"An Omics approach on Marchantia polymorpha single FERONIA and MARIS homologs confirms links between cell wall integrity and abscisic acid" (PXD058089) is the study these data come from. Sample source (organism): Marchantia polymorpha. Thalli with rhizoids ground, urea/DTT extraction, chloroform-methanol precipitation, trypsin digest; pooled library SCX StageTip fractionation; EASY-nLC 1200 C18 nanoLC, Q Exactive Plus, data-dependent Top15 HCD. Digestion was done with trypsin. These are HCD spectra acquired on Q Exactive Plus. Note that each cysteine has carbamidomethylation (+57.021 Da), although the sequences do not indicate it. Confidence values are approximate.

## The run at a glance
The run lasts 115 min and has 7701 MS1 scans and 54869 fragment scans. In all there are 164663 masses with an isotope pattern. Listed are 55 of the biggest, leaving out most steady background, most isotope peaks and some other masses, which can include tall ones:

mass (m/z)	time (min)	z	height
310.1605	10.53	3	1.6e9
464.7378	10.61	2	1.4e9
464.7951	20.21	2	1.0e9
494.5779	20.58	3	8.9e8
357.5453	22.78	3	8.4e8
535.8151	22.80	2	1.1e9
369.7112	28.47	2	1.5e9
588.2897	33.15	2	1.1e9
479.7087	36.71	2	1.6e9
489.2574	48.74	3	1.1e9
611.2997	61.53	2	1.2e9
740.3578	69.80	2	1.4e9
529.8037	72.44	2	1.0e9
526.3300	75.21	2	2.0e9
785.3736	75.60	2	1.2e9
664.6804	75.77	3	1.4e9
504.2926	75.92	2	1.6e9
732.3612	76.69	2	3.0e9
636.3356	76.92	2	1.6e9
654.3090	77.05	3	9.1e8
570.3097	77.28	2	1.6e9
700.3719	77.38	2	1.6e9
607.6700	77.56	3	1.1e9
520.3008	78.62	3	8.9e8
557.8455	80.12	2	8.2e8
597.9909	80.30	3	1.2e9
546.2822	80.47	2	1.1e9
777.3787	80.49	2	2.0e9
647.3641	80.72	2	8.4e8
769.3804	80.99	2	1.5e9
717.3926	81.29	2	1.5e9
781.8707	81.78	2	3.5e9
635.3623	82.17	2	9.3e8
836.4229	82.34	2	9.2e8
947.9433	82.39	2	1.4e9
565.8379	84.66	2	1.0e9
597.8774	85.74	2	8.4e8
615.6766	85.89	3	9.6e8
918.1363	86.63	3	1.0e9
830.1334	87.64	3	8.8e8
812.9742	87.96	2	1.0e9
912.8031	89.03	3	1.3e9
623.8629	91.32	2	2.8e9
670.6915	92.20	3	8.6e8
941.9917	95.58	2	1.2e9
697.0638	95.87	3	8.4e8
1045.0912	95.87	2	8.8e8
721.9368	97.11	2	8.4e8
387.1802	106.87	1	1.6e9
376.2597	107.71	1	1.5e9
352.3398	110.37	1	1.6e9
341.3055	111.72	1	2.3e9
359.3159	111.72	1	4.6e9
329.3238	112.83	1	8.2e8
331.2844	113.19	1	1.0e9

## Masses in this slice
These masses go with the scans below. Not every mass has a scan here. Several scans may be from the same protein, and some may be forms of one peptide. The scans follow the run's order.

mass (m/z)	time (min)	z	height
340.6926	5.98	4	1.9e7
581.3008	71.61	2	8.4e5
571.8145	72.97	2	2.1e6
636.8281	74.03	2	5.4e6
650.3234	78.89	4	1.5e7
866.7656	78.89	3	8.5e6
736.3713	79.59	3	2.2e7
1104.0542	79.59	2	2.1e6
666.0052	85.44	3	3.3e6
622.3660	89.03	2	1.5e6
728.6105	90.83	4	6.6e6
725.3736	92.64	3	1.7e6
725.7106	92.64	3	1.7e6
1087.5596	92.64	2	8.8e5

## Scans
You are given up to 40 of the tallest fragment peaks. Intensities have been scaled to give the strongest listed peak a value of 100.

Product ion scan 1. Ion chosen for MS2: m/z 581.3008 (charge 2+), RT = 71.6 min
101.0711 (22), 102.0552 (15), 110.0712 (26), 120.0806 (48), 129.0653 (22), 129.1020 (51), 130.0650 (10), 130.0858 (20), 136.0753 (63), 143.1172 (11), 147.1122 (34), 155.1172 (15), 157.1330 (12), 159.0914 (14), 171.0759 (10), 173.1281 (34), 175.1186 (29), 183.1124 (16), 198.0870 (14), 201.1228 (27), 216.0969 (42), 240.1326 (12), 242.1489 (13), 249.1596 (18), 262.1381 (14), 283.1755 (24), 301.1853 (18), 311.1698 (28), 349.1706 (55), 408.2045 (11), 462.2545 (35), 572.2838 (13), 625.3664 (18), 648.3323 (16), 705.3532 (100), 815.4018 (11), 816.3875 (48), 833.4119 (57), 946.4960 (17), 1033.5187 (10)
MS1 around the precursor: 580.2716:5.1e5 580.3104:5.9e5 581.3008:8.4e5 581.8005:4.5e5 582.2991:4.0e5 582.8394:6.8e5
Peak identities: 147.11 -> y1 +K; 262.14 -> y2 +D; 349.17 -> y3 +S; 462.25 -> y4 +L; 648.33 -> y5 +W; 705.35 -> y6 +G; 833.41 -> y7 +Q; 946.50 -> y8 +L; 1033.52 -> y9 +S; 129.07 -> b2 +AG; 216.10 -> b3 +S; 129.10 -> y1-H2O; 130.09 -> y1-NH3; 815.40 -> y7-H2O; 816.39 -> y7-NH3; 408.20 -> y7-H2O++; 198.09 -> b3-H2O; 311.17 -> b4-H2O; 101.07 -> a2; 173.13 -> int SL-CO; 183.11 -> int SL-H2O; 201.12 -> int SL; 242.15 -> int LQ; 159.09 -> W immonium
Best candidate: AGSLQGWLSDK (confidence 0.99)
Protein: LAA1-like C-terminal TPR repeats domain-containing protein (Mp_4g20870, A0AAF6BC48)

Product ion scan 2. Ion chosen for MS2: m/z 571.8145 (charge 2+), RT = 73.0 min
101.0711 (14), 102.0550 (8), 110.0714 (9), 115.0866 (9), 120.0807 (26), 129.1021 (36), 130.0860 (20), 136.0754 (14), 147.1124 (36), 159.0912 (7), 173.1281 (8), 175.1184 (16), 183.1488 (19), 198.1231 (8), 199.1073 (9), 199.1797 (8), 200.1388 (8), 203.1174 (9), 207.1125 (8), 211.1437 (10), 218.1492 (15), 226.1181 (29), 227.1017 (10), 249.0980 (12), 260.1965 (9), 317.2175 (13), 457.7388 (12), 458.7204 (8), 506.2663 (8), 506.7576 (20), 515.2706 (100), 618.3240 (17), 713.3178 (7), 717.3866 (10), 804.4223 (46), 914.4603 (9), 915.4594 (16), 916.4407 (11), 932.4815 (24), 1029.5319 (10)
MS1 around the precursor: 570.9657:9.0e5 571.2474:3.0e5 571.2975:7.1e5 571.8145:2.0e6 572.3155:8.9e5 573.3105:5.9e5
Peak identities: 147.11 -> y1 +K; 218.15 -> y2 +A; 317.22 -> y3 +V; 618.32 -> y5 +WD; 717.39 -> y6 +V; 804.42 -> y7 +S; 932.48 -> y8 +Q; 1029.53 -> y9 +P; 515.27 -> y9++; 211.14 -> b2 +LP; 129.10 -> y1-H2O; 130.09 -> y1-NH3; 200.14 -> y2-H2O; 915.46 -> y8-NH3; 457.74 -> y8-H2O++; 506.27 -> y9-H2O++; 506.76 -> y9-NH3++; 183.15 -> a2; 198.12 -> int PQ-CO; 226.12 -> int PQ; 101.07 -> Q immonium; 159.09 -> W immonium
Best candidate: LPQSVWDVAK (confidence 0.99)
Protein: LAA1-like C-terminal TPR repeats domain-containing protein (Mp_4g20870, A0AAF6BC48)

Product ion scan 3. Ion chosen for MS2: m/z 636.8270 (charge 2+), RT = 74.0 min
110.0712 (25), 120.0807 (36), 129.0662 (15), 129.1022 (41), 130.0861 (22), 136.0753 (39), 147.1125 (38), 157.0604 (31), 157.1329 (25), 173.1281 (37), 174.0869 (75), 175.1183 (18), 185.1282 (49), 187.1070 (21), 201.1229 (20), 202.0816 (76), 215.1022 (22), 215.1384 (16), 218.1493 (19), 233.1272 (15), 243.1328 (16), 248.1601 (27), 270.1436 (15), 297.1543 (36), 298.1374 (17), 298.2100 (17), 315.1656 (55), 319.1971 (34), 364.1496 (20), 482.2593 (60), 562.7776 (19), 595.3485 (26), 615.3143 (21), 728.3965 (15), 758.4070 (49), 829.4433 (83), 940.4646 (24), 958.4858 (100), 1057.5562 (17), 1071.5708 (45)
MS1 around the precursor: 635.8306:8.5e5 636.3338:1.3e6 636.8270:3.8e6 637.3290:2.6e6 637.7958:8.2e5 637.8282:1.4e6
Peak identities: 147.11 -> y1 +K; 248.16 -> y2 +T; 319.20 -> y3 +A; 482.26 -> y4 +Y; 595.35 -> y5 +I; 758.41 -> y6 +Y; 829.44 -> y7 +A; 958.49 -> y8 +E; 1071.57 -> y9 +L; 202.08 -> b2 +NS; 315.17 -> b3 +L; 129.10 -> y1-H2O; 130.09 -> y1-NH3; 297.15 -> b3-H2O; 298.14 -> b3-NH3; 174.09 -> a2; 173.13 -> int SL-CO; 201.12 -> int SL; 215.14 -> int LE-CO; 243.13 -> int LE; 364.15 -> int EAY; 136.08 -> Y immonium
Best candidate: NSLEAYIYATK (confidence 0.99)
Protein: Uncharacterized protein (AXG93_2852s1330, A0A176WKM4)

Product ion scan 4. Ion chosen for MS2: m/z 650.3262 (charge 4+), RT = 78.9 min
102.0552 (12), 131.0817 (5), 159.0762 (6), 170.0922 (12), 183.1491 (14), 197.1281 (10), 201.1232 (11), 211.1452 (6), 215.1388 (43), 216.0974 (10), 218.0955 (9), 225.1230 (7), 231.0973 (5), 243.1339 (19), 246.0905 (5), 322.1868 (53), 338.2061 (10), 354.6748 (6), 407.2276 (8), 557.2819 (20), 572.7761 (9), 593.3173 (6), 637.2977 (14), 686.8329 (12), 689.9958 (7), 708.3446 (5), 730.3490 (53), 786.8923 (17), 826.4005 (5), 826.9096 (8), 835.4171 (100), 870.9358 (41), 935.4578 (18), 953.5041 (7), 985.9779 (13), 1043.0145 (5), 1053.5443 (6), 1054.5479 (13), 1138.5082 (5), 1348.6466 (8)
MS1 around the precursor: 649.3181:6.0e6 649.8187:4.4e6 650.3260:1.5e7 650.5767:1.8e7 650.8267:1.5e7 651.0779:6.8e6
Peak identities: 322.19 -> y2 +FR; 593.32 -> y4 +RD; 708.34 -> y5 +D; 354.67 -> y5++; 572.78 -> y9++; 637.30 -> y10++ +E; 686.83 -> y11++ +V; 730.35 -> y12++ +S; 786.89 -> y13++ +L; 835.42 -> y14++ +P; 557.28 -> y14+++; 870.94 -> y15++ +A; 935.46 -> y16++ +E; 985.98 -> y17++ +T; 243.13 -> b2 +EI; 826.91 -> y14-NH3++; 225.12 -> b2-H2O; 338.21 -> b3-H2O; 102.06 -> a1; 215.14 -> a2; 131.08 -> int SA-CO; 159.08 -> int SA; 183.15 -> int PL-CO; 201.12 -> int LS; 211.15 -> int PL; 216.10 -> int NT; 231.10 -> int TE
Best candidate: EILSANTEAPLSVEALHDDRDFR (confidence 0.99)
Protein: Uncharacterized protein (AXG93_2852s1330, A0A176WKM4)

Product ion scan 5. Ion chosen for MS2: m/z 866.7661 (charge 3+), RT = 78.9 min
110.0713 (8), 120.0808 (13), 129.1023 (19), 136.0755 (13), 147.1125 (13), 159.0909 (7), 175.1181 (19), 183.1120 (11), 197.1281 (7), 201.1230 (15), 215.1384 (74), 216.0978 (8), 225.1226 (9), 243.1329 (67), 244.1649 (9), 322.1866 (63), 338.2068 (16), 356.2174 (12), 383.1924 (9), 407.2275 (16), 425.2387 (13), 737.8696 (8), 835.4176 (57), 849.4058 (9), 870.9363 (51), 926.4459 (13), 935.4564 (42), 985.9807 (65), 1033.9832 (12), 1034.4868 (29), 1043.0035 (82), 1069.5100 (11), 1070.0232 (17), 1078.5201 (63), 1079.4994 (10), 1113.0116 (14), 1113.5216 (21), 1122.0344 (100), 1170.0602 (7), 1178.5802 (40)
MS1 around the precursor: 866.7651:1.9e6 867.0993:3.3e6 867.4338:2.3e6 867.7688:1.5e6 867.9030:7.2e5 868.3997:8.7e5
The same neutral mass as scan 4, at another charge and at about the same time. Recurring here: that scan's b2, y2, y14++, y15++, y16++ and y17++.
Peak identities: 175.12 -> y1 +R; 322.19 -> y2 +F; 835.42 -> y14++; 870.94 -> y15++ +A; 935.46 -> y16++ +E; 985.98 -> y17++ +T; 1043.00 -> y18++ +N; 1078.52 -> y19++ +A; 1122.03 -> y20++ +S; 1178.58 -> y21++ +L; 243.13 -> b2 +EI; 356.22 -> b3 +L; 926.45 -> y16-H2O++; 1034.49 -> y18-NH3++; 1069.51 -> y19-H2O++; 1113.52 -> y20-NH3++; 1170.06 -> y21-NH3++; 225.12 -> b2-H2O; 338.21 -> b3-H2O; 425.24 -> b4-H2O; 215.14 -> a2; 183.11 -> int LS-H2O; 201.12 -> int LS; 216.10 -> int NT; 110.07 -> H immonium; 120.08 -> F immonium
Best candidate: EILSANTEAPLSVEALHDDRDFR (confidence 0.90)
Protein: Uncharacterized protein (AXG93_2852s1330, A0A176WKM4)

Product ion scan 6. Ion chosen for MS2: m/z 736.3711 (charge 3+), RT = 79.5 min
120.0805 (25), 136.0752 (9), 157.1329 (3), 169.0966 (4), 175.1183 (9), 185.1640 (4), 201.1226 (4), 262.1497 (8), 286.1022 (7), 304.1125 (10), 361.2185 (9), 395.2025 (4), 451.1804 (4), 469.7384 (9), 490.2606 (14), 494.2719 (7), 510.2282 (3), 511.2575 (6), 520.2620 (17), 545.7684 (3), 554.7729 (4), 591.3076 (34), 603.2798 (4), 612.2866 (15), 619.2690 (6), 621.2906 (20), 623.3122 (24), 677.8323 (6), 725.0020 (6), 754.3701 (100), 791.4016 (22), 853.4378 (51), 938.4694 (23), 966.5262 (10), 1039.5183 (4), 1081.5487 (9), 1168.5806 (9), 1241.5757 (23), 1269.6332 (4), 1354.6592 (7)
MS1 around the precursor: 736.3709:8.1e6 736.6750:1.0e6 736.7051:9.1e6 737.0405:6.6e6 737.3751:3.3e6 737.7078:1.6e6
Peak identities: 175.12 -> y1 +R; 262.15 -> y2 +S; 361.22 -> y3 +V; 490.26 -> y4 +E; 591.31 -> y5 +T; 754.37 -> y6 +Y; 853.44 -> y7 +V; 966.53 -> y8 +L; 1081.55 -> y9 +D; 1168.58 -> y10 +S; 1269.63 -> y11 +T; 201.12 -> b2 +LS; 395.20 -> b4 +GH; 494.27 -> b5 +V; 623.31 -> b6 +E; 791.40 -> b8 +PA; 938.47 -> b9 +F; 469.74 -> b9++; 1039.52 -> b10 +T; 520.26 -> b10++; 1241.58 -> b12 +SD; 621.29 -> b12++; 1354.66 -> b13 +L; 677.83 -> b13++; 511.26 -> b10-H2O++; 554.77 -> b11-H2O++; 612.29 -> b12-H2O++; 169.10 -> int PA; 286.10 -> int TSD-H2O; 304.11 -> int TSD; 451.18 -> int FTSD; 619.27 -> int PAFTSD; 120.08 -> F immonium; 136.08 -> Y immonium
Best candidate: LSGHVEPAFTSDLVYTEVSR (confidence 0.99)
Protein: Uncharacterized protein (AXG93_2852s1330, A0A176WKM4)

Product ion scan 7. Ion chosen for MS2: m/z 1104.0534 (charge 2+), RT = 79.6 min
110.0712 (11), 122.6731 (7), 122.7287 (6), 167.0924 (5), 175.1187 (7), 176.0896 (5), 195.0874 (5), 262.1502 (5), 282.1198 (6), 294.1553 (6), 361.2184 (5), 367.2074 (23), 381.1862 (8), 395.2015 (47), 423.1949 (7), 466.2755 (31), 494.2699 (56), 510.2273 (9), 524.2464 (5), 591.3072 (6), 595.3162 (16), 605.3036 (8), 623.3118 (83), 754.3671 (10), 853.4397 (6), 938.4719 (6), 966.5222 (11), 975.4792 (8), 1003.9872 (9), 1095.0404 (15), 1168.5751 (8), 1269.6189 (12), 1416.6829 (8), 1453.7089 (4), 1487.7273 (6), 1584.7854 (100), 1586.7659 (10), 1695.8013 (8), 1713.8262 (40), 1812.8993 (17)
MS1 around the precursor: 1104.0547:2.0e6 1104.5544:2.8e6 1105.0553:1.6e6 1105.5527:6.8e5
The same neutral mass as scan 6, in a different charge state and at about the same time. Recurring here: scan 6's y2, y3, y5, y6, y7, y8, y10 and y11.
Peak identities: 175.12 -> y1 +R; 262.15 -> y2 +S; 361.22 -> y3 +V; 591.31 -> y5 +TE; 754.37 -> y6 +Y; 853.44 -> y7 +V; 966.52 -> y8 +L; 1168.58 -> y10 +SD; 1269.62 -> y11 +T; 1416.68 -> y12 +F; 1487.73 -> y13 +A; 1584.79 -> y14 +P; 1713.83 -> y15 +E; 1812.90 -> y16 +V; 975.48 -> y17++ +H; 1003.99 -> y18++ +G; 395.20 -> b4; 494.27 -> b5 +V; 623.31 -> b6 +E; 938.47 -> b9 +PAF; 1453.71 -> b14; 1695.80 -> y15-H2O; 605.30 -> b6-H2O; 367.21 -> a4; 466.28 -> a5; 595.32 -> a6; 1095.04 -> p-H2O++; 167.09 -> int GH-CO; 195.09 -> int GH; 282.12 -> int SGH; 294.16 -> int GHV; 381.19 -> int SGHV; 423.19 -> int GHVE; 110.07 -> H immonium
Best candidate: LSGHVEPAFTSDLVYTEVSR (confidence 0.99)
Protein: Uncharacterized protein (AXG93_2852s1330, A0A176WKM4)

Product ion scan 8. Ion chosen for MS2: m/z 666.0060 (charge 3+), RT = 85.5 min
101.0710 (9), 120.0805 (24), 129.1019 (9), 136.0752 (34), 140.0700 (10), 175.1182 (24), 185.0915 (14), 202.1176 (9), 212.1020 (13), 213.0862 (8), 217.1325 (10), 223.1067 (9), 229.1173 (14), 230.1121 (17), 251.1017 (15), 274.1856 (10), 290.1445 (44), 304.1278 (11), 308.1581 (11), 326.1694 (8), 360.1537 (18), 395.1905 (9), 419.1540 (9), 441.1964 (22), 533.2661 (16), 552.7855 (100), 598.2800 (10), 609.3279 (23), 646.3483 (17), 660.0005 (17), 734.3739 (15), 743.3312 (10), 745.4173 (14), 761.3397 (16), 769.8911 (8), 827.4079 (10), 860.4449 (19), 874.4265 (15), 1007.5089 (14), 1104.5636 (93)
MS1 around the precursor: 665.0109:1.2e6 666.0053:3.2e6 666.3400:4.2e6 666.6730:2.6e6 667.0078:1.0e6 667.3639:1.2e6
Peak identities: 175.12 -> y1 +R; 290.14 -> y2 +D; 533.27 -> y4 +KD; 646.35 -> y5 +I; 745.42 -> y6 +V; 860.44 -> y7 +D; 1007.51 -> y8 +F; 1104.56 -> y9 +P; 552.79 -> y9++; 609.33 -> y10++ +L; 734.37 -> y12++ +SY; 769.89 -> y13++ +A; 827.41 -> y14++ +D; 230.11 -> b2 +QT; 212.10 -> b2-H2O; 213.09 -> b2-NH3; 326.17 -> b3-NH3; 441.20 -> b4-NH3; 598.28 -> b6-H2O; 761.34 -> b7-H2O; 874.43 -> b8-H2O; 101.07 -> a1; 202.12 -> a2; 660.00 -> p-H2O+++; 223.11 -> int SY-CO; 229.12 -> int LD; 251.10 -> int SY; 360.15 -> int PFD; 120.08 -> F immonium; 136.08 -> Y immonium
Best candidate: QTLDASYLPFDVIKDDR (confidence 0.99)
Protein: Uncharacterized protein (AXG93_2852s1330, A0A176WKM4)

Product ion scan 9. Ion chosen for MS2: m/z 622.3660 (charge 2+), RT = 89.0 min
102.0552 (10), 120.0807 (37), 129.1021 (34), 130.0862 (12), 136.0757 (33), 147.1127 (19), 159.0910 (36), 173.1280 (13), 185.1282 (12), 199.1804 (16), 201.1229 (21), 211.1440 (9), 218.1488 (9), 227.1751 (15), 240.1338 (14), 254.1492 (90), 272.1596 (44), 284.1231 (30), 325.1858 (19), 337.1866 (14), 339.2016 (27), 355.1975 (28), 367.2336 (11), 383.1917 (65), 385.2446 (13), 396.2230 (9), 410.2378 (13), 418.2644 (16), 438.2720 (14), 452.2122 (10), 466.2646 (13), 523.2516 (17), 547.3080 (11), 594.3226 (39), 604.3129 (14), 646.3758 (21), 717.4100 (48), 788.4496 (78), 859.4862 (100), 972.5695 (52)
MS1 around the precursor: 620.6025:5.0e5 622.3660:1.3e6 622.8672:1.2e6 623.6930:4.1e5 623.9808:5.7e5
Peak identities: 147.11 -> y1 +K; 218.15 -> y2 +A; 418.26 -> y4 +SL; 547.31 -> y5 +E; 646.38 -> y6 +V; 717.41 -> y7 +A; 788.45 -> y8 +A; 859.49 -> y9 +A; 972.57 -> y10 +L; 272.16 -> b3 +ASI; 385.24 -> b4 +L; 129.10 -> y1-H2O; 130.09 -> y1-NH3; 201.12 -> y2-NH3; 254.15 -> b3-H2O; 367.23 -> b4-H2O; 438.27 -> b5-H2O; 185.13 -> int LA; 199.18 -> int IL-CO; 227.18 -> int IL; 102.06 -> E immonium
Best candidate: ASILAAAVESLAK (confidence 0.99)
Protein: LAA1-like C-terminal TPR repeats domain-containing protein (Mp_4g20870, A0AAF6BC48)

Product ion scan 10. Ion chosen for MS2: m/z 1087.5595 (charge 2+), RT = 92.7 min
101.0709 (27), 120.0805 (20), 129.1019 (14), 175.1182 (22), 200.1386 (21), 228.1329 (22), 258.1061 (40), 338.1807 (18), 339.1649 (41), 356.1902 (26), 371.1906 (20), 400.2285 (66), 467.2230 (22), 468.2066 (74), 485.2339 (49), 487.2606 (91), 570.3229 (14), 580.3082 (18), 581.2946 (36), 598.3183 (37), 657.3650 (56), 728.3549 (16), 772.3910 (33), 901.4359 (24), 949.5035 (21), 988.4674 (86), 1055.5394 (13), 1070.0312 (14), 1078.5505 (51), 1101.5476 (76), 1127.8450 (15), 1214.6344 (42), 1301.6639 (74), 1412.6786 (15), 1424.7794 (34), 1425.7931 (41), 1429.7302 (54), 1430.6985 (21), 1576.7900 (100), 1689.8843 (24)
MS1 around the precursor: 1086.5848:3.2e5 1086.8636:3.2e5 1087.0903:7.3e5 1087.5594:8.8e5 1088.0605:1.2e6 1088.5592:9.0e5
Peak identities: 175.12 -> y1 +R; 400.23 -> y4 +PAG; 487.26 -> y5 +S; 657.37 -> y7 +GI; 772.39 -> y8 +D; 901.44 -> y9 +E; 988.47 -> y10 +S; 1101.55 -> y11 +L; 1214.63 -> y12 +I; 1301.66 -> y13 +S; 1429.73 -> y14 +Q; 1576.79 -> y15 +F; 1689.88 -> y16 +I; 228.13 -> b2 +QV; 356.19 -> b3 +Q; 485.23 -> b4 +E; 598.32 -> b5 +I; 338.18 -> b3-H2O; 339.16 -> b3-NH3; 467.22 -> b4-H2O; 468.21 -> b4-NH3; 580.31 -> b5-H2O; 581.29 -> b5-NH3; 728.35 -> b6-NH3; 1055.54 -> b9-H2O; 101.07 -> a1; 200.14 -> a2; 570.32 -> a5; 1078.55 -> p-H2O++; 258.11 -> int QE; 371.19 -> int QEI; 120.08 -> F immonium
Best candidate: QVQEIFQSILSEDGISPAGR (confidence 0.99)
Protein: LAA1-like C-terminal TPR repeats domain-containing protein (Mp_4g20870, A0AAF6BC48)

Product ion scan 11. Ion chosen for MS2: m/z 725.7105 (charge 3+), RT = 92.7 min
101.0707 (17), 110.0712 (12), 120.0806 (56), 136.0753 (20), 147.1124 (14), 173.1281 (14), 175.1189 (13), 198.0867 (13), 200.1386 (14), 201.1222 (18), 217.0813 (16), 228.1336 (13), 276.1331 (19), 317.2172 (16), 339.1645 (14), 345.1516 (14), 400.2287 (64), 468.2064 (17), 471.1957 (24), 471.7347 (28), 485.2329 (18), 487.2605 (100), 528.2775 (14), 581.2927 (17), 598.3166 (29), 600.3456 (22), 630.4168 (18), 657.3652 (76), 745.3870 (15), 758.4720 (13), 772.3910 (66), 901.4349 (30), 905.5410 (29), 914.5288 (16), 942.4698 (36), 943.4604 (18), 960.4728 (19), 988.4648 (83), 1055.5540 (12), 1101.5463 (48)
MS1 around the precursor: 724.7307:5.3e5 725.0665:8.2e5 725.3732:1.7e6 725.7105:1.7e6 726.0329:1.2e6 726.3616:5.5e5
Peak identities: 175.12 -> y1 +R; 400.23 -> y4 +PAG; 487.26 -> y5 +S; 600.35 -> y6 +I; 657.37 -> y7 +G; 772.39 -> y8 +D; 901.43 -> y9 +E; 988.46 -> y10 +S; 1101.55 -> y11 +L; 228.13 -> b2 +QV; 485.23 -> b4 +QE; 598.32 -> b5 +I; 745.39 -> b6 +F; 960.47 -> b8 +QS; 339.16 -> b3-NH3; 468.21 -> b4-NH3; 581.29 -> b5-NH3; 942.47 -> b8-H2O; 1055.55 -> b9-H2O; 101.07 -> a1; 200.14 -> a2; 173.13 -> int SI-CO; 201.12 -> int SI; 217.08 -> int SE; 276.13 -> int FQ; 120.08 -> F immonium
Best candidate: QVQEIFQSILSEDGISPAGR isolated at M+1 (confidence 0.99)
Protein: LAA1-like C-terminal TPR repeats domain-containing protein (Mp_4g20870, A0AAF6BC48)

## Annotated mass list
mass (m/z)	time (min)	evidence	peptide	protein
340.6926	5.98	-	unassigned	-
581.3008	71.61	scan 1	AGSLQGWLSDK	LAA1-like C-terminal TPR repeats domain-containing protein (A0AAF6BC48)
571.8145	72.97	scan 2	LPQSVWDVAK	LAA1-like C-terminal TPR repeats domain-containing protein (A0AAF6BC48)
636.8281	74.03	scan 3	NSLEAYIYATK	Uncharacterized protein (A0A176WKM4)
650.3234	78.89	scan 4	EILSANTEAPLSVEALHDDRDFR	Uncharacterized protein (A0A176WKM4)
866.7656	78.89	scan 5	EILSANTEAPLSVEALHDDRDFR	Uncharacterized protein (A0A176WKM4)
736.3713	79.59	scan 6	LSGHVEPAFTSDLVYTEVSR	Uncharacterized protein (A0A176WKM4)
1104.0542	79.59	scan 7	LSGHVEPAFTSDLVYTEVSR	Uncharacterized protein (A0A176WKM4)
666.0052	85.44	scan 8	QTLDASYLPFDVIKDDR	Uncharacterized protein (A0A176WKM4)
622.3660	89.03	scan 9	ASILAAAVESLAK	LAA1-like C-terminal TPR repeats domain-containing protein (A0AAF6BC48)
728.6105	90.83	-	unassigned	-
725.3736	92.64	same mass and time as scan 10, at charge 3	QVQEIFQSILSEDGISPAGR	LAA1-like C-terminal TPR repeats domain-containing protein (A0AAF6BC48)
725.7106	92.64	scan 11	QVQEIFQSILSEDGISPAGR isolated at M+1	LAA1-like C-terminal TPR repeats domain-containing protein (A0AAF6BC48)
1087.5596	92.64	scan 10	QVQEIFQSILSEDGISPAGR	LAA1-like C-terminal TPR repeats domain-containing protein (A0AAF6BC48)

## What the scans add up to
- Scans 1, 2, 9, 10 and 11: 4 peptides of LAA1-like C-terminal TPR repeats domain-containing protein (Mp_4g20870, A0AAF6BC48). These scans cover residues 100-110, 508-517, 825-844 and 1712-1724 of its 2295 residues.
- Scans 3, 4, 5, 6, 7 and 8: 4 peptides of Uncharacterized protein (AXG93_2852s1330, A0A176WKM4). These scans cover residues 115-131, 318-340, 692-702 and 827-846 of its 917 residues.